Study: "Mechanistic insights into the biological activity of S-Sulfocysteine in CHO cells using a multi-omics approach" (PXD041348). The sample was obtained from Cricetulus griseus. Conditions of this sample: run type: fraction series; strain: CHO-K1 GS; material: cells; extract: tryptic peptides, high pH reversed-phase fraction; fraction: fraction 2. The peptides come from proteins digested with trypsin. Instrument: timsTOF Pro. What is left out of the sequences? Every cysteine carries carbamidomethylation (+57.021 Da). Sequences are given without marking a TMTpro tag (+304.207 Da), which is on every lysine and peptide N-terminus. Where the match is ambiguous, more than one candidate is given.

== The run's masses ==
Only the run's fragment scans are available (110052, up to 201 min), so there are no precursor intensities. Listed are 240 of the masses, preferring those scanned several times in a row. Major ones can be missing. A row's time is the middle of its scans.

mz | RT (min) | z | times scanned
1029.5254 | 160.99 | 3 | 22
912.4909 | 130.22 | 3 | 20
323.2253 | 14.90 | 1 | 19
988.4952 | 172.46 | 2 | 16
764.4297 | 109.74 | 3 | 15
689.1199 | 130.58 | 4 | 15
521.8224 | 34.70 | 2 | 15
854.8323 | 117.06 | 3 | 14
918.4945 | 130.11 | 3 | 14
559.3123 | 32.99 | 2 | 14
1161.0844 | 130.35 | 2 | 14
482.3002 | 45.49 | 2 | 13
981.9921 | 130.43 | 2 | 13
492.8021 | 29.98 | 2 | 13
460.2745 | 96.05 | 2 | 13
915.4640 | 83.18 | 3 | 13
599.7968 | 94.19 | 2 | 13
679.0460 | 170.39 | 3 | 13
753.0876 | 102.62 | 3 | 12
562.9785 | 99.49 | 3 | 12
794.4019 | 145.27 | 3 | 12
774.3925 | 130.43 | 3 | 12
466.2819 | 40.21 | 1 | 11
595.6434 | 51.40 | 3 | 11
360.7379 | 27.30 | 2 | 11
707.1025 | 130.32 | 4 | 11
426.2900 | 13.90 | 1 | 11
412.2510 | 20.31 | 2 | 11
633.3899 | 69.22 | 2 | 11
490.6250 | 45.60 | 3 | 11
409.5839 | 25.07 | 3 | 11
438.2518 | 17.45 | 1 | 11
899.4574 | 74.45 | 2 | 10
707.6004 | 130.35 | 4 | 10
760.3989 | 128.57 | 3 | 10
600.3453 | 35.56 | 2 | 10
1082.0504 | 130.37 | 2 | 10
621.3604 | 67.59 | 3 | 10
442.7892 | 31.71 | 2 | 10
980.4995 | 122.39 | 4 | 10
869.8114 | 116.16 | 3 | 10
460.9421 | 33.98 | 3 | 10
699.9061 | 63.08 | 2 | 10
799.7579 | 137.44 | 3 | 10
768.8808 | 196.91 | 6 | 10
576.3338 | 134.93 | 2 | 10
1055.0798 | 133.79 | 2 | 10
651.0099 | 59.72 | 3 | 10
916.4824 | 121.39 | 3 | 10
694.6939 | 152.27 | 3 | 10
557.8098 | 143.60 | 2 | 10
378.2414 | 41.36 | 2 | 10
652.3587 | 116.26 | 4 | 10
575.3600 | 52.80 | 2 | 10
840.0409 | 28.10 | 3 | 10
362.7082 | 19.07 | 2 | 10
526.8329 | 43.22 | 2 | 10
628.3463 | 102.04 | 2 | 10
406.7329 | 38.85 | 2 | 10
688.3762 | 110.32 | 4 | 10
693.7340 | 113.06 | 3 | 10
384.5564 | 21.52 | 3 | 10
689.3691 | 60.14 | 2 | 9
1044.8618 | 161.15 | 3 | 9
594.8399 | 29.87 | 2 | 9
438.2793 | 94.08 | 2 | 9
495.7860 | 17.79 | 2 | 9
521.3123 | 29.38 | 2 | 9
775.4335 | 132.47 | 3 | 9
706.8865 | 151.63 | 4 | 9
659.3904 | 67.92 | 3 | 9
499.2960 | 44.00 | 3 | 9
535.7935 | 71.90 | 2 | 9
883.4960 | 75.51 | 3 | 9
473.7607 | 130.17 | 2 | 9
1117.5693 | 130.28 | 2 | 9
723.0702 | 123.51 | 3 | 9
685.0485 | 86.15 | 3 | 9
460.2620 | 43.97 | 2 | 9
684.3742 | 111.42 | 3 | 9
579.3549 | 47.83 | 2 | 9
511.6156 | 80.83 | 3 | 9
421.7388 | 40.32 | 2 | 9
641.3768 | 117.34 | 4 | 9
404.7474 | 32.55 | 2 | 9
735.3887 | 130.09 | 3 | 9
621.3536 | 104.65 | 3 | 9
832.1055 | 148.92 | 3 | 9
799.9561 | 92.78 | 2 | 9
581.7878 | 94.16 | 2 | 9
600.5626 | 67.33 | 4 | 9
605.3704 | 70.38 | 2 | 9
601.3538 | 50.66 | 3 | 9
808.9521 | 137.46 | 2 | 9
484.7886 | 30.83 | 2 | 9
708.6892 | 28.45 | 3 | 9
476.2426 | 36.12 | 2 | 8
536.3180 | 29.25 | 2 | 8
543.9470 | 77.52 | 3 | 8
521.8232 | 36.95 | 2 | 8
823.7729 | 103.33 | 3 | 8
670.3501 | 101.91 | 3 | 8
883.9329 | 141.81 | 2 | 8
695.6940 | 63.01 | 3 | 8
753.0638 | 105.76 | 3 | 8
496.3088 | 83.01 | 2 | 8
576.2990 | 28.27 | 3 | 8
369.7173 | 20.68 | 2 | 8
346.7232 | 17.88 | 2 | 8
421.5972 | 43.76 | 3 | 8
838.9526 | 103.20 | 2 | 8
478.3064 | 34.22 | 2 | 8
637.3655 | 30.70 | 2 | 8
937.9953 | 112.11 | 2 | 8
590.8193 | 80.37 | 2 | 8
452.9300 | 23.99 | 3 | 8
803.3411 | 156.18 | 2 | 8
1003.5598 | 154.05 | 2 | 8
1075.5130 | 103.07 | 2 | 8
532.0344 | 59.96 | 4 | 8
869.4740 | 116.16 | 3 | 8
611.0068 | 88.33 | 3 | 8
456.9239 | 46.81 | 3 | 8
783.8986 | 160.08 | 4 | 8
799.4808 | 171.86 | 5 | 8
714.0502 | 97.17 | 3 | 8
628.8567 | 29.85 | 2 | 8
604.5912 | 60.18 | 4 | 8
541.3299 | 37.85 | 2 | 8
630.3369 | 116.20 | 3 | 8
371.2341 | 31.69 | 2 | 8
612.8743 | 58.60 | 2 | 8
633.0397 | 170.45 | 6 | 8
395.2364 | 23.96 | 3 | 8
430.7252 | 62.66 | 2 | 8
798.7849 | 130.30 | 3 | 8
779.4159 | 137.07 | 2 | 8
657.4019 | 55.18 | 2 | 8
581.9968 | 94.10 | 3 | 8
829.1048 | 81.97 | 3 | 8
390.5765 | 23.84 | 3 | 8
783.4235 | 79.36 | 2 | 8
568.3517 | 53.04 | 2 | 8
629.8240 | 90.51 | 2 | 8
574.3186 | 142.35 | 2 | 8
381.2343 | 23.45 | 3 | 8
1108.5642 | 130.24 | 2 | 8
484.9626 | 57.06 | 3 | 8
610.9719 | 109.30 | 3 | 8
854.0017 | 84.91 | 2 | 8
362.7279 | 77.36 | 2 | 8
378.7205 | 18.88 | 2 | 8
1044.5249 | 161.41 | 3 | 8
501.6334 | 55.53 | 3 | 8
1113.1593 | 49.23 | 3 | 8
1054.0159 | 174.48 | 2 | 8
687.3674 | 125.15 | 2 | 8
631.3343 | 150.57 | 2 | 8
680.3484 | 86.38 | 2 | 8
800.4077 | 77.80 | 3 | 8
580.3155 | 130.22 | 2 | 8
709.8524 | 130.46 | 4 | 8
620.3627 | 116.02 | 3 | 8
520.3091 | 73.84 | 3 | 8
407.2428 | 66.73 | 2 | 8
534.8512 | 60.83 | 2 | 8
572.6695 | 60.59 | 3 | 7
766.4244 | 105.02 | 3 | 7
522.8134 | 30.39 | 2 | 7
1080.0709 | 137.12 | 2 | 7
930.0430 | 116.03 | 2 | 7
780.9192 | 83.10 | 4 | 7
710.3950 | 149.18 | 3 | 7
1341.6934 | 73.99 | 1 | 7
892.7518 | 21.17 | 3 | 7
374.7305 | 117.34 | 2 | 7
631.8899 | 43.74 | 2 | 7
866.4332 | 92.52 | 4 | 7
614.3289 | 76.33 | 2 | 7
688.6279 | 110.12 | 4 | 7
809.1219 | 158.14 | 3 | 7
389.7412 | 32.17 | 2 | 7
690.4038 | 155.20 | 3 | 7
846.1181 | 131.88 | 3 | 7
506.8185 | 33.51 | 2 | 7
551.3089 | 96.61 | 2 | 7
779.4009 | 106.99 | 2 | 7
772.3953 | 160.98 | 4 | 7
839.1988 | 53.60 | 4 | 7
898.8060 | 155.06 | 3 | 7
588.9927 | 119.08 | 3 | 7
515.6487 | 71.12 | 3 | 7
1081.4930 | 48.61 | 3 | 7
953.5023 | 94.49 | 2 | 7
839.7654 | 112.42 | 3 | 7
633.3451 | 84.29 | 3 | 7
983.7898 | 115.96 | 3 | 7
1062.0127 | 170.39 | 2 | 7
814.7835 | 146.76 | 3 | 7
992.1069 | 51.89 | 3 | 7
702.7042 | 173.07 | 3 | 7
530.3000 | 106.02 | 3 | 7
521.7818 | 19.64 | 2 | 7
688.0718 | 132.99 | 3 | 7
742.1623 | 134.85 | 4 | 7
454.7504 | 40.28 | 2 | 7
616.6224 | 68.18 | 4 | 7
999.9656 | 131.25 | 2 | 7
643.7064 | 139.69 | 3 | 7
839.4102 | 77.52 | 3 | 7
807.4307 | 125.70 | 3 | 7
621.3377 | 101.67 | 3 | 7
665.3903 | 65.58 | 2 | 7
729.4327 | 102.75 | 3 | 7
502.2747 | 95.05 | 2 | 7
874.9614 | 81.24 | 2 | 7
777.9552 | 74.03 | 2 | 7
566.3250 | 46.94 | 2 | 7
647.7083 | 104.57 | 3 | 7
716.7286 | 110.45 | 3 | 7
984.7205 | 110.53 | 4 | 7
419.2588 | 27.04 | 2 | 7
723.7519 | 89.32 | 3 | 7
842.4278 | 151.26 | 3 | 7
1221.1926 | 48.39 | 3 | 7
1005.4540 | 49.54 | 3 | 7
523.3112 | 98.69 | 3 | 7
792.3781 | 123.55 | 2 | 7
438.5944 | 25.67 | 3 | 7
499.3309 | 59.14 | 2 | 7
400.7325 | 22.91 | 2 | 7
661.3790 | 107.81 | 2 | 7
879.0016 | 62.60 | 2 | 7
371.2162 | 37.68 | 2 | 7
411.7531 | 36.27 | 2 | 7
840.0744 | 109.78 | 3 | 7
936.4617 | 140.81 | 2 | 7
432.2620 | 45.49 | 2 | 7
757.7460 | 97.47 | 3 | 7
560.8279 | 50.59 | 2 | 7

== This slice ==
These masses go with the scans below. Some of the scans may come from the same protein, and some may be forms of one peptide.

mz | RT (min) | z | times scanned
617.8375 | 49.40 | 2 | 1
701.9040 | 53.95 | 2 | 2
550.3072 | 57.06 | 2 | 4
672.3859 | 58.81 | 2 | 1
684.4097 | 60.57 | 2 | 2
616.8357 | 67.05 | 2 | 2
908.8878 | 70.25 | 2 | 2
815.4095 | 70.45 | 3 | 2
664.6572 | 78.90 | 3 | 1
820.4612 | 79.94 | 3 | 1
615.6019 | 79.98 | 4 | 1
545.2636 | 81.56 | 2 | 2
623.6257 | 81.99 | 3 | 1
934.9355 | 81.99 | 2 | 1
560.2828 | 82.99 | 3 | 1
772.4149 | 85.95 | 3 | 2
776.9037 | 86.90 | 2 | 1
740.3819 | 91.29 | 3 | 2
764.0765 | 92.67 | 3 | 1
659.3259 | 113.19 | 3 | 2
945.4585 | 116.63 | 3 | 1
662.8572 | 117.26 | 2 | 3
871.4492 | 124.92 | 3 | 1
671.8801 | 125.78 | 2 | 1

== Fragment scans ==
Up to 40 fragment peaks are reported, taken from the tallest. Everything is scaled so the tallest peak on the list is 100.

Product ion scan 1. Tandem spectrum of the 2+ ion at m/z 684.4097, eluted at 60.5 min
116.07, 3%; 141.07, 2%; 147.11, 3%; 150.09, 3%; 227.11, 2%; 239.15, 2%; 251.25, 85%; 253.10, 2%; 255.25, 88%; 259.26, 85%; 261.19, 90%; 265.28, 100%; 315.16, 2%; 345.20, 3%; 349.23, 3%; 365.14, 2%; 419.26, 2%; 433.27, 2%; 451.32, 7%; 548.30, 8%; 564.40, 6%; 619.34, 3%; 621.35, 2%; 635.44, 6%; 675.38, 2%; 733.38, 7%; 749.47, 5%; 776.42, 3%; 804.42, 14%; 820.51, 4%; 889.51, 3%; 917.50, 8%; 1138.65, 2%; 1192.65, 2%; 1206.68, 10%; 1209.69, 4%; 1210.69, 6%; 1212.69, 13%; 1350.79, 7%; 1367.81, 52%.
Putative peptide: NEANAIK, 90%
Peak annotations:
mz,ion
419.26,b1
451.32,y1
548.30,b2
564.40,y2
619.34,b3
635.44,y3
733.38,b4
749.47,y4
776.42,a5
804.42,b5
820.51,y5
889.51,a6
917.50,b6
1367.81,prec

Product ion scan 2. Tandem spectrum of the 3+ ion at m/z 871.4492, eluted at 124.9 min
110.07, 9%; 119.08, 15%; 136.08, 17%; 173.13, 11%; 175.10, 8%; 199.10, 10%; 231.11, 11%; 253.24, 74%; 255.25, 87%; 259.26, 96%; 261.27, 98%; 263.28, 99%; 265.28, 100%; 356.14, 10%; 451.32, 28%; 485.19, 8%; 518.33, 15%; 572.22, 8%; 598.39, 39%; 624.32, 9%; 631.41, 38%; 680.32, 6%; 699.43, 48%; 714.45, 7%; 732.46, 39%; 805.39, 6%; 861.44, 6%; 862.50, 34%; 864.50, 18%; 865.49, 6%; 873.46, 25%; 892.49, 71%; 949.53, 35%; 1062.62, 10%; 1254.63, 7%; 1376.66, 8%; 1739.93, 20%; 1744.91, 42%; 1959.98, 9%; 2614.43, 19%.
Putative peptide: NVITCPEEESSLSYTFK, 99%
Peak annotations:
mz,ion
136.08,imm. Y
356.14,internal-PEE
451.32,y1
485.19,internal-PEEE
518.33,b2
572.22,internal-PEEES
598.39,y2
631.41,b3
699.43,y3
714.45,b4-H2O
732.46,b4
862.50,y4
864.50,a5
892.49,b5
949.53,y5
1062.62,y6
1376.66,b9

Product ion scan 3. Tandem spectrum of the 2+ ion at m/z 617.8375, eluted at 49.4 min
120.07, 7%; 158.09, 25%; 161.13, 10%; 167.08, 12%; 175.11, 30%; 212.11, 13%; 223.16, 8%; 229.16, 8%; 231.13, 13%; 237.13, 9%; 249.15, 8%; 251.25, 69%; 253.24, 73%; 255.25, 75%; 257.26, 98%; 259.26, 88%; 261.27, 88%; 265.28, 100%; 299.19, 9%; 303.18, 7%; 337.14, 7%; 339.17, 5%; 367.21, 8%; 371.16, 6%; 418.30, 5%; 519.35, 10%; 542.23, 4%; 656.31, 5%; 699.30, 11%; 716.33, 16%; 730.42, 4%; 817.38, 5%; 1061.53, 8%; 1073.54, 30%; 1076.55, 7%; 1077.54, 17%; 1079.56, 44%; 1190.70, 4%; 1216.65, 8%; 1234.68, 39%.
Putative peptide: LTPNAGSDR, 90%
Peak annotations:
mz,ion
158.09,y1-NH3
418.30,b1
519.35,b2
699.30,y7-NH3
716.33,y7
817.38,y8
1234.68,prec

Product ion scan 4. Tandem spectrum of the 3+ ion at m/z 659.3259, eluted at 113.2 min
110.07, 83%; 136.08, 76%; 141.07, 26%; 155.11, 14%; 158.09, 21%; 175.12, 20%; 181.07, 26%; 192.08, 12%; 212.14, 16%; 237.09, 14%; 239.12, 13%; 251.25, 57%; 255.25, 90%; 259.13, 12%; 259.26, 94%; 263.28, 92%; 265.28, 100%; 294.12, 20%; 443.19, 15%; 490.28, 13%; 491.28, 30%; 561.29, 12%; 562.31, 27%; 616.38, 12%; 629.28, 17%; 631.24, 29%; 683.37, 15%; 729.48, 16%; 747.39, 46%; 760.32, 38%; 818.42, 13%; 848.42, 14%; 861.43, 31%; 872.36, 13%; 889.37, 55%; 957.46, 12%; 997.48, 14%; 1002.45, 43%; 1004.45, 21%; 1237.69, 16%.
Putative peptide: GEAGQNLLEMMAHDR, 99%
Peak annotations:
mz,ion
110.07,imm. H
175.12,y1
491.28,b2
562.31,b3
629.28,y5
747.39,b5
760.32,y6
861.43,b6
889.37,y7
1002.45,y8

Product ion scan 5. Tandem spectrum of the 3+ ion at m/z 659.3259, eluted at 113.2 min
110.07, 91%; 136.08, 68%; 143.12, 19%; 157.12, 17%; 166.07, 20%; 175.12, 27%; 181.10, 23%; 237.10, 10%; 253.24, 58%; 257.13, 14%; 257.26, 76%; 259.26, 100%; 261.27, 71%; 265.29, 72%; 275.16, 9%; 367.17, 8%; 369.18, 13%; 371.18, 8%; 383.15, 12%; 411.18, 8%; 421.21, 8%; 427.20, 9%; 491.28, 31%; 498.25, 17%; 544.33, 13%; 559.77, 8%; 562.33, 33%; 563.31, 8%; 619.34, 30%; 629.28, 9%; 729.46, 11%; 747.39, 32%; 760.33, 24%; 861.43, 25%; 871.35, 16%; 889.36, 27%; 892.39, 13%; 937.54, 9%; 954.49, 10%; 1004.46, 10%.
Same precursor as scan 4 and at about the same time. The peaks in common include that scan's b2, b3, b5, b6, y1, y5, y6 and y7.
Putative peptide: GEAGQNLLEMMAHDR, 99%
Peak annotations:
mz,ion
110.07,imm. H
175.12,y1
427.20,y3
491.28,b2
498.25,y4
562.33,b3
619.34,b4
629.28,y5
747.39,b5
760.33,y6
861.43,b6
871.35,y7-H2O
889.36,y7

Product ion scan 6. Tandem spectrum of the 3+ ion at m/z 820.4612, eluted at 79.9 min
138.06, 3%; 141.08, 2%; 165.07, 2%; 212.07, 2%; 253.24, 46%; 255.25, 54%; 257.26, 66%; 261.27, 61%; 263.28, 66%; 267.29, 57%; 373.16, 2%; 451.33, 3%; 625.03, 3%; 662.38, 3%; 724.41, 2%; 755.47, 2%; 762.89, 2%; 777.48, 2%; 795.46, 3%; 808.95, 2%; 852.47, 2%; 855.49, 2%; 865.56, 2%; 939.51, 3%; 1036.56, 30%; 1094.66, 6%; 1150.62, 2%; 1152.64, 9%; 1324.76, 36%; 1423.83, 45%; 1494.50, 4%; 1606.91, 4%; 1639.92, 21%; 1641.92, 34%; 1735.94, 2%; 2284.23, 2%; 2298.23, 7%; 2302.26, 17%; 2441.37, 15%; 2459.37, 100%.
Putative peptide: KEIDTEVPSQGESK, 90%
Peak annotations:
mz,ion
724.41,y4
795.46,b9-H2O++
852.47,y5
939.51,y6
1036.56,y7
1094.66,b4
1324.76,b6
1423.83,b7
1735.94,b10
2459.37,prec

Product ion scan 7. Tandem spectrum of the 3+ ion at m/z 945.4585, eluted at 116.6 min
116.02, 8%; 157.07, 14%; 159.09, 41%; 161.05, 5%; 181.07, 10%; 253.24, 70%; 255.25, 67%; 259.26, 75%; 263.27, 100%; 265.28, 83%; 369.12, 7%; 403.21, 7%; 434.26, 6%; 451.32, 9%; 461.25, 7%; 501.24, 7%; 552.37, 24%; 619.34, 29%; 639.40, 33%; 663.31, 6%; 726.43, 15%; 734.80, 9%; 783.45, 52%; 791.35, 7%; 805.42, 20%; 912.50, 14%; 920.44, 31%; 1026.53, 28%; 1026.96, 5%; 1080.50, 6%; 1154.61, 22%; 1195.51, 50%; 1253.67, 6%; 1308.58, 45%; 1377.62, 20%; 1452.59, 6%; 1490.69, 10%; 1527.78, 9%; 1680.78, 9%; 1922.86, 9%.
Putative peptide: EGQWDCDICLVQNEGSSTK, 99%
Peak annotations:
mz,ion
159.09,imm. W
434.26,b1
451.32,y1
552.37,y2
619.34,b3
639.40,y3
726.43,y4
783.45,y5
805.42,b4
912.50,y6
920.44,b5
1026.53,y7
1154.61,y8
1195.51,b7
1253.67,y9
1308.58,b8
1680.78,b11
1922.86,b13

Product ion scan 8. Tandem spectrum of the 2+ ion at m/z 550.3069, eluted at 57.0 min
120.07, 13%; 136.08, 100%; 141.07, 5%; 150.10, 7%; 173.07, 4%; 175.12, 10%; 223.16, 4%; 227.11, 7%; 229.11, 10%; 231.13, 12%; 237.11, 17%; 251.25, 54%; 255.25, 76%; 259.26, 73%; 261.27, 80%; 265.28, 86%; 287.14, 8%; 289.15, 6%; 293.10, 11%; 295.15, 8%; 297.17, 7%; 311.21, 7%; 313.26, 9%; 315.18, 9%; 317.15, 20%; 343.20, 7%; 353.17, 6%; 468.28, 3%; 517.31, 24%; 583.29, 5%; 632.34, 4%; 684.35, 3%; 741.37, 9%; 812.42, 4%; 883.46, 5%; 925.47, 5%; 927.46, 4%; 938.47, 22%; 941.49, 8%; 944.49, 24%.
Putative peptide: YDTGAIR, 99%
Peak annotations:
mz,ion
136.08,imm. Y
175.12,y1
468.28,b1
517.31,y5
583.29,b2
632.34,y6
684.35,b3
741.37,b4
812.42,b5

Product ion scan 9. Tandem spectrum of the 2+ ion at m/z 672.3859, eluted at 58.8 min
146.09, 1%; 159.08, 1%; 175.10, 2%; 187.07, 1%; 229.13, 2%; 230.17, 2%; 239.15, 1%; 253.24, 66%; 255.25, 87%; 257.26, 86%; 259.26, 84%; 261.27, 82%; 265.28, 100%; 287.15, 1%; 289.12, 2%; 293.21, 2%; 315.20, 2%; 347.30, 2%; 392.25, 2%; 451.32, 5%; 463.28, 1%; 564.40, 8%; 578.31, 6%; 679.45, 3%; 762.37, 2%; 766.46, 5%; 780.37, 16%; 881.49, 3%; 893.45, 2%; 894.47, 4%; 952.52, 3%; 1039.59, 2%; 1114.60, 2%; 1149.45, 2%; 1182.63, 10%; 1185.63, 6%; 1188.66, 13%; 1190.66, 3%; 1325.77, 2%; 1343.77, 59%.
Putative peptide: SADSDIK, 90%
Peak annotations:
mz,ion
392.25,b1
463.28,b2
564.40,y2
578.31,b3
766.46,y4
780.37,b5
881.49,y5
893.45,b6
1343.77,prec

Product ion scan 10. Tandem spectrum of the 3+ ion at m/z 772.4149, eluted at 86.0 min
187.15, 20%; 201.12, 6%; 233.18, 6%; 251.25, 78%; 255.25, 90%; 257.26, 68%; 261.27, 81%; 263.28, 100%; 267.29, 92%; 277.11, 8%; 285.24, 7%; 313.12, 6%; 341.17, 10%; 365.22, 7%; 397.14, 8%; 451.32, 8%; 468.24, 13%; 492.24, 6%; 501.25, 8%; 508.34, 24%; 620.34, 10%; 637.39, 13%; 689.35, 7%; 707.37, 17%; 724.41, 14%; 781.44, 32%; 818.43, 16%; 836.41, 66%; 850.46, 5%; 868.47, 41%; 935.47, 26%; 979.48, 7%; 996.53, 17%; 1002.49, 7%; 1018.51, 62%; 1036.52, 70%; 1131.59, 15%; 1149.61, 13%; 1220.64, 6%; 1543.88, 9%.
Putative peptide: NSNSEVTLAVQSGSEGK, 99%
Peak annotations:
mz,ion
201.12,internal-VT
451.32,y1
508.34,y2
620.34,b3
637.39,y3
689.35,b4-H2O
707.37,b4
724.41,y4
781.44,y5
836.41,b5
850.46,y6-H2O
868.47,y6
935.47,b6
979.48,y7-NH3
996.53,y7
1018.51,b7-H2O
1036.52,b7
1131.59,b8-H2O
1149.61,b8
1220.64,b9

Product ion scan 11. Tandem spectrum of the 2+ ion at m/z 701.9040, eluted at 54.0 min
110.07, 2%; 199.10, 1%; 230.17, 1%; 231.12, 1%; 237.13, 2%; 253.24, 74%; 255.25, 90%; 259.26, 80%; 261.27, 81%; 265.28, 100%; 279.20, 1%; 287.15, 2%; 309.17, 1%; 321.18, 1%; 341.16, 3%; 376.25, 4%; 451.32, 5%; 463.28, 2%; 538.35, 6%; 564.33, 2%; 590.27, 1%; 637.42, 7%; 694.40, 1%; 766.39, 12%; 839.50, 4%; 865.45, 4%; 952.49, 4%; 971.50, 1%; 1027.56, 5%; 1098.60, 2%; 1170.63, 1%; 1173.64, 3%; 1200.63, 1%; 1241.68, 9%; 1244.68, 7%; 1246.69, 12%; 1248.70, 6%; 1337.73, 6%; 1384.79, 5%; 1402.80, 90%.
Putative peptide: ASTSDVSK, 90%
Peak annotations:
mz,ion
376.25,b1
451.32,y1
463.28,b2
538.35,y2
564.33,b3
637.42,y3
766.39,b5
865.45,b6
952.49,b7
1027.56,y7
1402.80,prec

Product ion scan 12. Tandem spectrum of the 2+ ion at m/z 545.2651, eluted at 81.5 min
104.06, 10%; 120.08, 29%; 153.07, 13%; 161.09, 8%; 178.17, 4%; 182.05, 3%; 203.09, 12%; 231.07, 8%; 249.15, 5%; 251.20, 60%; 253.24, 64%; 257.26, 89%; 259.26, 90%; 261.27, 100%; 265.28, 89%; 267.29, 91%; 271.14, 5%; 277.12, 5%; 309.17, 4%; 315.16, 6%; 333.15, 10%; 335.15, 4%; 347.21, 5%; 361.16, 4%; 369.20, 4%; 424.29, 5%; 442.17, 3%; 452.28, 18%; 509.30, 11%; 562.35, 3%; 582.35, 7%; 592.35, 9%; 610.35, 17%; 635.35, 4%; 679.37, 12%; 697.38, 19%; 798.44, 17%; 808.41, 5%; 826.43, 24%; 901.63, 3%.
Putative peptide: FGTSEMN, 98%
Peak annotations:
mz,ion
120.08,imm. F
424.29,a1
452.28,b1
509.30,b2
582.35,a3
592.35,b3-H2O
610.35,b3
679.37,b4-H2O
697.38,b4
808.41,b5-H2O
826.43,b5

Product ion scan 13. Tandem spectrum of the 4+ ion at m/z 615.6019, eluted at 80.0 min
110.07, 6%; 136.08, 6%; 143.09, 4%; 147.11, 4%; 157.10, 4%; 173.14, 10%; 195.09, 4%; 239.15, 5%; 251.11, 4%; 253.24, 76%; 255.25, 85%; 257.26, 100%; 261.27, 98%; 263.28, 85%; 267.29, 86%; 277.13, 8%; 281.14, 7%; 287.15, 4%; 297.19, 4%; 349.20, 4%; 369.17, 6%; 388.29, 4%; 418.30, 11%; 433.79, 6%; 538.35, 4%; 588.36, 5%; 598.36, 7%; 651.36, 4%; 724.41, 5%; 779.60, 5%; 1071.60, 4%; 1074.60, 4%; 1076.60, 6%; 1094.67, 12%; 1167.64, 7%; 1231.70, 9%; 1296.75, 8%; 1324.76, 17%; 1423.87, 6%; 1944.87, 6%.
The same neutral mass as scan 6, at another charge and at about the same time. Shared peaks include that scan's b4, b6 and y4.
Putative peptide: KEIDTEVPSQGESK, 90%
Peak annotations:
mz,ion
433.79,b2++
538.35,y2
598.36,b5++
724.41,y4
1094.67,b4
1324.76,b6

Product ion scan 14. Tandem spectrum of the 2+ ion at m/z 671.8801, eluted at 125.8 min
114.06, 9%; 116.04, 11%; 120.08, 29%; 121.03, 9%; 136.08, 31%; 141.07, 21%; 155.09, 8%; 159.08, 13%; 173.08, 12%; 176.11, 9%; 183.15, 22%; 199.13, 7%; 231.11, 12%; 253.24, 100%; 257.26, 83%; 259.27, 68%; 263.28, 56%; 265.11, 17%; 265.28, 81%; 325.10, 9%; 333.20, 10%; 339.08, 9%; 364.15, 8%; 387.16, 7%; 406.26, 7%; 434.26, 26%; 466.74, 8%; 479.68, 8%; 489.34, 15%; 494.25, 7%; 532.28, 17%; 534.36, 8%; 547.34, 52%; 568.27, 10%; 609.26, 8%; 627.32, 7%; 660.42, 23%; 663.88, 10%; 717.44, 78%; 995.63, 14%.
Putative peptide: ELLGPPLGEN, 40%
Peak annotations:
mz,ion
406.26,a1
434.26,b1
547.34,b2
660.42,b3
717.44,b4

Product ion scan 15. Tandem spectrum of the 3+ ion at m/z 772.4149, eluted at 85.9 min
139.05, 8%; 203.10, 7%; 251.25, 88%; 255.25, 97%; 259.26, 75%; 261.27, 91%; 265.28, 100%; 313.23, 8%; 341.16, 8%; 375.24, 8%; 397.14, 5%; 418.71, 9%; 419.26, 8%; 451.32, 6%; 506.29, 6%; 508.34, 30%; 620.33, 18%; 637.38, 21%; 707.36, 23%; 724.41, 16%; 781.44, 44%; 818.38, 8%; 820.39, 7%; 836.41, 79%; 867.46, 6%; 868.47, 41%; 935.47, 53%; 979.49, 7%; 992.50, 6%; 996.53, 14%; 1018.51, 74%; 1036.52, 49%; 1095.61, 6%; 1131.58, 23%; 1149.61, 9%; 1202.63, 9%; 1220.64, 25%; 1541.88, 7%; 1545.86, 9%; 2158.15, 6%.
Same precursor as scan 10 and at about the same time. The peaks in common include scan 10's b9, y1, y2, y3, y4, y5, y6 and y7.
Putative peptide: NSNSEVTLAVQSGSEGK, 99%
Peak annotations:
mz,ion
419.26,b1
451.32,y1
506.29,b2
508.34,y2
620.33,b3
637.38,y3
707.36,b4
724.41,y4
781.44,y5
836.41,b5
868.47,y6
935.47,b6
979.49,y7-NH3
996.53,y7
1018.51,b7-H2O
1036.52,b7
1131.58,b8-H2O
1149.61,b8
1202.63,b9-H2O
1220.64,b9

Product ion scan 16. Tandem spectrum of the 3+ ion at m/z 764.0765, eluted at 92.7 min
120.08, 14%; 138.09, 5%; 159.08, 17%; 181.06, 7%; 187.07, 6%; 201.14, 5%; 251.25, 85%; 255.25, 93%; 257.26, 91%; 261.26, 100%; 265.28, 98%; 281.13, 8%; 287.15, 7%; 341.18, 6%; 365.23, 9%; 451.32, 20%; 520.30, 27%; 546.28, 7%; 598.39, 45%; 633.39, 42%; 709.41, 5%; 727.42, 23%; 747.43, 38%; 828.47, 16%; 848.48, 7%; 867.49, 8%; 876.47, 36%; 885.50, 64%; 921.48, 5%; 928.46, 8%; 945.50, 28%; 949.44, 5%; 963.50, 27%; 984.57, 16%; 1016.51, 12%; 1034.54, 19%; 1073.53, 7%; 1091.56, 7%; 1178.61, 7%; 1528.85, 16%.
Putative peptide: SQLNESAGSQVGTEFK, 99%
Peak annotations:
mz,ion
120.08,imm. F
451.32,y1
520.30,b2
598.39,y2
633.39,b3
727.42,y3
747.43,b4
828.47,y4
848.48,a5
867.49,y5-H2O
876.47,b5
885.50,y5
945.50,b6-H2O
963.50,b6
984.57,y6
1034.54,b7
1091.56,b8
1178.61,b9

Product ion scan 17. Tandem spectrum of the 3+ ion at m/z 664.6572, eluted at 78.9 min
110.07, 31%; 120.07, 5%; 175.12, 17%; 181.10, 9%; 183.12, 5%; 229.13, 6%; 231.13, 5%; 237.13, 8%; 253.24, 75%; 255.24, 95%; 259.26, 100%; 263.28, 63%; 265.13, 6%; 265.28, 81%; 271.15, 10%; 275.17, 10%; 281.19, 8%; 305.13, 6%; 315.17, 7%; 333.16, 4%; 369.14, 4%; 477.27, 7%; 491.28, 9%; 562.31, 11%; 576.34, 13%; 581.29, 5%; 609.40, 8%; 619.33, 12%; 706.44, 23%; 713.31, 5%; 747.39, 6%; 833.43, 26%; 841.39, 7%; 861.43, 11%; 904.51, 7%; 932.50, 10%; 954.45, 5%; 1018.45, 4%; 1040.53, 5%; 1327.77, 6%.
Against scan 4, this peptide measures about 15.99 Da heavier. Shared peaks include that scan's b2, b3, b5 and b6. Moved by the same mass: that scan's y8 to 1018.45.
Putative peptide: GEAGQNLLEM[Oxidation]MAHDR, 50%; or GEAGQNLLEMM[Oxidation]AHDR, 40%
Peak annotations (best match):
mz,ion
110.07,imm. H
491.28,b2
562.31,b3
619.33,b4
747.39,b5
861.43,b6
954.45,y8-CH4SO
1018.45,y8

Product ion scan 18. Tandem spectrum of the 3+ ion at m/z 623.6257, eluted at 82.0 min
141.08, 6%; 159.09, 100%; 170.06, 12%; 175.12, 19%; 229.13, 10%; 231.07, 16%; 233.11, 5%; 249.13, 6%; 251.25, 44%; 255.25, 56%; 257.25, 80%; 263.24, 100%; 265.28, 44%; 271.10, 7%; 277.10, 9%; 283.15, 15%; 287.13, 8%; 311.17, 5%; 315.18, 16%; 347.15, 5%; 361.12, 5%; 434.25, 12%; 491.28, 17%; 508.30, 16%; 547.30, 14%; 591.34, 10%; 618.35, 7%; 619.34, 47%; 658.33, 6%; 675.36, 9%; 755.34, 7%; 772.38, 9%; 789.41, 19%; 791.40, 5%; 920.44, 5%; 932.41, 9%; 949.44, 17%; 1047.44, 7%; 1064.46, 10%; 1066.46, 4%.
Putative peptide: EGQWDCNQCLVR, 99%
Peak annotations:
mz,ion
159.09,imm. W
175.12,y1
434.25,b1
491.28,b2
547.30,y4
591.34,a3
619.34,b3
658.33,y5-NH3
675.36,y5
772.38,y6-NH3
789.41,y6
920.44,b5
932.41,y7-NH3
949.44,y7
1047.44,y8-NH3
1064.46,y8

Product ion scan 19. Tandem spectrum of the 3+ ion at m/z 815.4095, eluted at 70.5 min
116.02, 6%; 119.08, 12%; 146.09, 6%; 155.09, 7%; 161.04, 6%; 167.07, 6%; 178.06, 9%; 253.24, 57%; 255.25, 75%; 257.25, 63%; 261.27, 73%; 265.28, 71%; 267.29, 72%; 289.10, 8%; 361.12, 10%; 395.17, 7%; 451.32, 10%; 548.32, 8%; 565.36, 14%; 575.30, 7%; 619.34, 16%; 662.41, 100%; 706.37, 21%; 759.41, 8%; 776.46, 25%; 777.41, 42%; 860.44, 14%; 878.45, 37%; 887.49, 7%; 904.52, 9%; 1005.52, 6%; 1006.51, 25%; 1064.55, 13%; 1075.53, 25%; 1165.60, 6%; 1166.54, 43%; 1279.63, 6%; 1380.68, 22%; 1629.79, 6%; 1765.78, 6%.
Putative peptide: NEASATQCITCQNPNK, 99%
Peak annotations:
mz,ion
289.10,internal-QC
451.32,y1
565.36,y2
619.34,b3
662.41,y3
706.37,b4
776.46,y4
777.41,b5
860.44,b6-H2O
878.45,b6
887.49,y5-NH3
904.52,y5
1006.51,b7
1064.55,y6
1165.60,y7
1166.54,b8
1279.63,b9
1380.68,b10
1765.78,b13-NH3

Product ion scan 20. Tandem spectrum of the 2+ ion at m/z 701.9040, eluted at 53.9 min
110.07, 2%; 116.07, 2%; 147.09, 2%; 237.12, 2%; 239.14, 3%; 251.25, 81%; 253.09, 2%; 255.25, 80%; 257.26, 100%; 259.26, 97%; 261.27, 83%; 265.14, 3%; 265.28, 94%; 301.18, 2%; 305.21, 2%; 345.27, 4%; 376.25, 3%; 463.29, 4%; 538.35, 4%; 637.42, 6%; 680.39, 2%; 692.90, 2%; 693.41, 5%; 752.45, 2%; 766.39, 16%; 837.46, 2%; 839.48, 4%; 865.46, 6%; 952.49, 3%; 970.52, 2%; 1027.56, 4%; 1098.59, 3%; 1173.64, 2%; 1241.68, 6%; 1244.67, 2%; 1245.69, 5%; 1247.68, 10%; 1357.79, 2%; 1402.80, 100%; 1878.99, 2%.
The same precursor as scan 11 and at about the same time. Shared peaks include that scan's b1, b2, b5, b6, b7, y2, y3 and y7.
Putative peptide: ASTSDVSK, 90%
Peak annotations:
mz,ion
305.21,cleaved tag
376.25,b1
463.29,b2
538.35,y2
637.42,y3
692.90,prec-H2O++
752.45,y4
766.39,b5
837.46,a6
839.48,y5
865.46,b6
952.49,b7
1027.56,y7
1402.80,prec

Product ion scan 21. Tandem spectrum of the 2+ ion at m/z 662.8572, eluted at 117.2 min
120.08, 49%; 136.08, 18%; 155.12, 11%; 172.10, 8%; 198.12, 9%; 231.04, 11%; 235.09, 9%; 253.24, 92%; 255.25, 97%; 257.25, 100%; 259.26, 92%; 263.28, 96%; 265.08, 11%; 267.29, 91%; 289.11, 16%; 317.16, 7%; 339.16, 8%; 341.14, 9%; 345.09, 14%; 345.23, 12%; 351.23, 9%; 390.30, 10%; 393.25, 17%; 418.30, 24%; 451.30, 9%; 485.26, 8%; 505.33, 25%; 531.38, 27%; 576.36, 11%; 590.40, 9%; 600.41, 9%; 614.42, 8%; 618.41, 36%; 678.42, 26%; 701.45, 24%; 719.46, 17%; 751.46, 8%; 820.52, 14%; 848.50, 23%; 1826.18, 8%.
Putative peptide: ISITECGQL, 99%
Peak annotations:
mz,ion
390.30,a1
418.30,b1
505.33,b2
600.41,b3-H2O
618.41,b3
701.45,b4-H2O
719.46,b4
848.50,b5

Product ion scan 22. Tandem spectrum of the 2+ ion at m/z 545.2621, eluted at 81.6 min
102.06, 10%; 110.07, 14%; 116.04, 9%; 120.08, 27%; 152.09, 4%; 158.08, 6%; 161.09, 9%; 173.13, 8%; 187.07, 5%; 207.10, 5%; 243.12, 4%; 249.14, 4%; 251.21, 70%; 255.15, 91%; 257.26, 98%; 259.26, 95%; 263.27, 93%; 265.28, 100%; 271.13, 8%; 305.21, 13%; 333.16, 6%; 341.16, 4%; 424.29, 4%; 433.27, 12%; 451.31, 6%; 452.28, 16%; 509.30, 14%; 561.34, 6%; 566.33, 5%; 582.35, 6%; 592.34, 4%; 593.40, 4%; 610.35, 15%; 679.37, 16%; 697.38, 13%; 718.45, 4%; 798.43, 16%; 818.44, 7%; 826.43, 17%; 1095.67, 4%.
Same precursor as scan 12 and at about the same time. Recurring here: that scan's b1, b2, b3, b4 and b5.
Putative peptide: FGTSEMN, 65%
Peak annotations:
mz,ion
102.06,imm. E
120.08,imm. F
424.29,a1
452.28,b1
509.30,b2
582.35,a3
592.34,b3-H2O
610.35,b3
679.37,b4-H2O
697.38,b4
798.43,a5
826.43,b5

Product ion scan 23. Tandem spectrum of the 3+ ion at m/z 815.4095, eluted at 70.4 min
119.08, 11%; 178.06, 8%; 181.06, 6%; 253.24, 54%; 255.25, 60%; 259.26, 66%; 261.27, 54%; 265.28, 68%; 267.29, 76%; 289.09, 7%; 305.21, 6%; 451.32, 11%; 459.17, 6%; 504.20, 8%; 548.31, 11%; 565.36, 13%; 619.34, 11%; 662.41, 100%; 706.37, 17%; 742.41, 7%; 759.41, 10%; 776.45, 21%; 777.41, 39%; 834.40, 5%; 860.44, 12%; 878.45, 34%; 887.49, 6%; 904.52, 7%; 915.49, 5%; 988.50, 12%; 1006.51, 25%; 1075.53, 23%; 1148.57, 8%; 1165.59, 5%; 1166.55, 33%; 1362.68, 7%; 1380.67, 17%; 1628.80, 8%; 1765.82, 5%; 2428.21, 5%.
Same precursor as scan 19 and at about the same time. Shared peaks include scan 19's b8, b10, y1, y2, y3, y4, y5 and y7.
Putative peptide: NEASATQCITCQNPNK, 99%
Peak annotations:
mz,ion
451.32,y1
565.36,y2
619.34,b3
662.41,y3
706.37,b4
776.45,y4
777.41,b5
860.44,b6-H2O
878.45,b6
887.49,y5-NH3
904.52,y5
988.50,b7-H2O
1006.51,b7
1148.57,y7-NH3
1165.59,y7
1166.55,b8
1362.68,b10-H2O
1380.67,b10

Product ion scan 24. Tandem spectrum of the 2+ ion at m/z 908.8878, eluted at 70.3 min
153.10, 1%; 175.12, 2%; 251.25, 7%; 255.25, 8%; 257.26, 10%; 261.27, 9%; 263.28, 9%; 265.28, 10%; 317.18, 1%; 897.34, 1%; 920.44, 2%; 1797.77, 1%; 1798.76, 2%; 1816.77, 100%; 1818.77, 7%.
Putative peptide: EGQWDCSSCPMR, 60%
Peak annotations:
mz,ion
175.12,y1
897.34,y7
920.44,b5
1816.77,prec

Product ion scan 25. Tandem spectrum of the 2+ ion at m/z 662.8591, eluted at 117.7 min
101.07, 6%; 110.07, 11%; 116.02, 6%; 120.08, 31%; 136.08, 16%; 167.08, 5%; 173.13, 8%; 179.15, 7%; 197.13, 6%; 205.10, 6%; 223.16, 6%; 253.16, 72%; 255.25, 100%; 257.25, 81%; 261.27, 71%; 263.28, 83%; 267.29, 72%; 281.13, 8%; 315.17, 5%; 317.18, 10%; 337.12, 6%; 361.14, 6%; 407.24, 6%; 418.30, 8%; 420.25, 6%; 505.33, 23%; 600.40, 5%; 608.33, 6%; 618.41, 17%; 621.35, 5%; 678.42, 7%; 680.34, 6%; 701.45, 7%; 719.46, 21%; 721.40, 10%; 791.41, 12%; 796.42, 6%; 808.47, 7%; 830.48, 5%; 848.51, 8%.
The same precursor as scan 21 and at about the same time. Shared peaks include scan 21's b1, b2, b3, b4 and b5.
Putative peptide: ISITECGQL, 90%
Peak annotations:
mz,ion
101.07,imm. Q
317.18,y3
418.30,b1
505.33,b2
600.40,b3-H2O
618.41,b3
701.45,b4-H2O
719.46,b4
830.48,b5-H2O
848.51,b5

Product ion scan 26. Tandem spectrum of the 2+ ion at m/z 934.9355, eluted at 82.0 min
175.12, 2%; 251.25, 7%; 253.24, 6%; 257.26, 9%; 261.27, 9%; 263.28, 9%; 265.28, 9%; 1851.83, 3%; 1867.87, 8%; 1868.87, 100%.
Putative peptide: EGQWDCNQCLVR, 60%
Peak annotations:
mz,ion
175.12,y1
1868.87,prec

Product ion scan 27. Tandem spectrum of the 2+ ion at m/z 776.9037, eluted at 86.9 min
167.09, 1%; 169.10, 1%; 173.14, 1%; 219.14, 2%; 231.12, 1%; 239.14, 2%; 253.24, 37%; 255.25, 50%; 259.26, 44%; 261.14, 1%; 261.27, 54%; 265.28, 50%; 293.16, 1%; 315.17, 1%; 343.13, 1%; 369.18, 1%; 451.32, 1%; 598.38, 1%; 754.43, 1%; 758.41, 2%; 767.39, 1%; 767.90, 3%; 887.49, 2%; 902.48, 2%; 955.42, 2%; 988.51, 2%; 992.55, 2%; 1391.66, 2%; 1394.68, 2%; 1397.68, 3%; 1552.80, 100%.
Putative peptide: EMTECFK, 90%
Peak annotations:
mz,ion
451.32,y1
598.38,y2
758.41,y3
767.90,prec-H2O++
955.42,b5
988.51,y5
1552.80,prec

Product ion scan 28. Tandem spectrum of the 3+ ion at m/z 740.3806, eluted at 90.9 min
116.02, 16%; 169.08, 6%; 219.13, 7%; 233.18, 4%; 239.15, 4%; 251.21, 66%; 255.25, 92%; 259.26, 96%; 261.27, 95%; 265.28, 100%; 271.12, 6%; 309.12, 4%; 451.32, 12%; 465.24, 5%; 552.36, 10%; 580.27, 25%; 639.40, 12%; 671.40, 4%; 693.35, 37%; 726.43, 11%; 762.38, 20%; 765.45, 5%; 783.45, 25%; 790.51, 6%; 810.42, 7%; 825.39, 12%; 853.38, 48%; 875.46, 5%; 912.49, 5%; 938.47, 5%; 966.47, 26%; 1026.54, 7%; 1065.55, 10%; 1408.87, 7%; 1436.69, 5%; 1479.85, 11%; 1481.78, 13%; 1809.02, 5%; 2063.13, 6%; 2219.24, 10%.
Compared with scan 7, this peptide measures about 615.23 Da lighter. Recurring here: scan 7's y1, y2, y3, y4, y5, y6 and y7. Shifted by that mass: scan 7's b7 to 580.27 (b2 here), b8 to 693.35 (b3 here), b11 to 1065.55 (b6 here).
Putative peptide: CDICLVQNEGSSTK, 99%
Peak annotations:
mz,ion
451.32,y1
465.24,b1
552.36,y2
580.27,b2
639.40,y3
693.35,b3
726.43,y4
765.45,y5-H2O
783.45,y5
825.39,a4
853.38,b4
912.49,y6
938.47,a5
966.47,b5
1026.54,y7
1065.55,b6
1436.69,b9

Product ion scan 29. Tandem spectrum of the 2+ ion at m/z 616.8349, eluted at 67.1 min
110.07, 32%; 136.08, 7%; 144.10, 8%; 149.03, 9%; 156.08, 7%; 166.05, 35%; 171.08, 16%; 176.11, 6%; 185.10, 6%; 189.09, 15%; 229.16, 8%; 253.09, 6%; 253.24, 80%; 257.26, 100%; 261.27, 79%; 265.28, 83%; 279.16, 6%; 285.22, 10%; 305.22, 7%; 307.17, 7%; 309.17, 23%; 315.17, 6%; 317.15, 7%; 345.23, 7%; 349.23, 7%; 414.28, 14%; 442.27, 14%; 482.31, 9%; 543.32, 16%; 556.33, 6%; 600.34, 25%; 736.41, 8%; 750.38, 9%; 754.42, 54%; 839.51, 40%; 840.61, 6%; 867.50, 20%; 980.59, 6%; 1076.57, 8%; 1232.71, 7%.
Putative peptide: HTGPGILSM[Oxidation], 70%; or HTGPGLLSM[Oxidation], 30%
Peak annotations (best match):
mz,ion
110.07,imm. H
166.05,y1
189.09,y2-CH4SO
253.09,y2
305.22,cleaved tag
414.28,a1
442.27,b1
543.32,b2
600.34,b3
736.41,b5-H2O
754.42,b5
839.51,a6
867.50,b6
980.59,b7

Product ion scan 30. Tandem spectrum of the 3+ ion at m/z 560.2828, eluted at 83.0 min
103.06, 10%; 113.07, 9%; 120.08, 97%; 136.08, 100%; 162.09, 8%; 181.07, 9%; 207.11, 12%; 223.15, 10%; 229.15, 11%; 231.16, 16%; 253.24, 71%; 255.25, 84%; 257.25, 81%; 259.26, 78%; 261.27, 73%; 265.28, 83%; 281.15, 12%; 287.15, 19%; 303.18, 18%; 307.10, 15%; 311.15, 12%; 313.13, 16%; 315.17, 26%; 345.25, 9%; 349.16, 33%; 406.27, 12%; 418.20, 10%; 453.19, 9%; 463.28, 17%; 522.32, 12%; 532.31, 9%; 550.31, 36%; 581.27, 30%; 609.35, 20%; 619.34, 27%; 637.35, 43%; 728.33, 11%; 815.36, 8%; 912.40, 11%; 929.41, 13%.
Putative peptide: TGSSLNSFYDQR, 99%
Peak annotations:
mz,ion
120.08,imm. F
136.08,imm. Y
303.18,y2
406.27,b1
418.20,y3
463.28,b2
522.32,a3
532.31,b3-H2O
550.31,b3
581.27,y4
619.34,b4-H2O
637.35,b4
728.33,y5
815.36,y6
912.40,y7-NH3
929.41,y7

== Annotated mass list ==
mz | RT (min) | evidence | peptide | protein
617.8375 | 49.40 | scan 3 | LTPNAGSDR | Ranbp2
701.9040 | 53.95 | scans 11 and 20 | ASTSDVSK | Ranbp2
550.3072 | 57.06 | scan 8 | YDTGAIR | Ranbp2
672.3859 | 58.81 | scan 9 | SADSDIK | Ranbp2
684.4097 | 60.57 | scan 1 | NEANAIK | Ranbp2
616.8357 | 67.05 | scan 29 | HTGPGILSM[Oxidation] (I or L uncertain) | Ranbp2
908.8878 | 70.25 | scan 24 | EGQWDCSSCPMR (uncertain) | Ranbp2, if the peptide is right
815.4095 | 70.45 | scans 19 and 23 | NEASATQCITCQNPNK | Ranbp2
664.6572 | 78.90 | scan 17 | GEAGQNLLEM[Oxidation]MAHDR (site uncertain) | Ranbp2
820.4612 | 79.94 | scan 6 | KEIDTEVPSQGESK | Ranbp2
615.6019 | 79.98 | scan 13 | KEIDTEVPSQGESK | Ranbp2
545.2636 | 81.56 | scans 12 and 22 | FGTSEMN | Ranbp2
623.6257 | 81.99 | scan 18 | EGQWDCNQCLVR | Ranbp2
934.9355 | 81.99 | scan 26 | EGQWDCNQCLVR (uncertain) | Ranbp2, if the peptide is right
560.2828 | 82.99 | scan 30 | TGSSLNSFYDQR | Ranbp2
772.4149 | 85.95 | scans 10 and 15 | NSNSEVTLAVQSGSEGK | Ranbp2
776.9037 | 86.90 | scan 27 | EMTECFK | Ranbp2
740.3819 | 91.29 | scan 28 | CDICLVQNEGSSTK | Ranbp2
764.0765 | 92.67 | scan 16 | SQLNESAGSQVGTEFK | Ranbp2
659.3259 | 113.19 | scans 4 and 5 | GEAGQNLLEMMAHDR | Ranbp2
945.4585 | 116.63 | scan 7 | EGQWDCDICLVQNEGSSTK | Ranbp2
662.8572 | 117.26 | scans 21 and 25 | ISITECGQL | Ranbp2
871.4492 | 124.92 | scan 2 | NVITCPEEESSLSYTFK | Ranbp2
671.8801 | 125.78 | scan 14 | ELLGPPLGEN (only a guess) | Ranbp2, if the peptide is right

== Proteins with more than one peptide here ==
- Scans 1, 2, 3, 4, 5, 6, 7, 8, 9, 10, 11, 12, 13, 15, 16, 17, 18, 19, 20, 21, 23, 25, 27, 28, 29 and 30: 19 peptides of E3 SUMO-protein ligase RanBP2 (Ranbp2, A0A8C2QC64). These scans cover residues 336-350, 422-428, 585-596, 770-776, 1252-1260, 1478-1496, 1519-1526, 1552-1558, 1577-1583, 1598-1625, 1704-1719, 2434-2450, 2472-2488, 2698-2711, 2898-2904, 3022-3030 and 3086-3094 of its 3094 residues. Scans 14, 22, 24 and 26 may belong here too.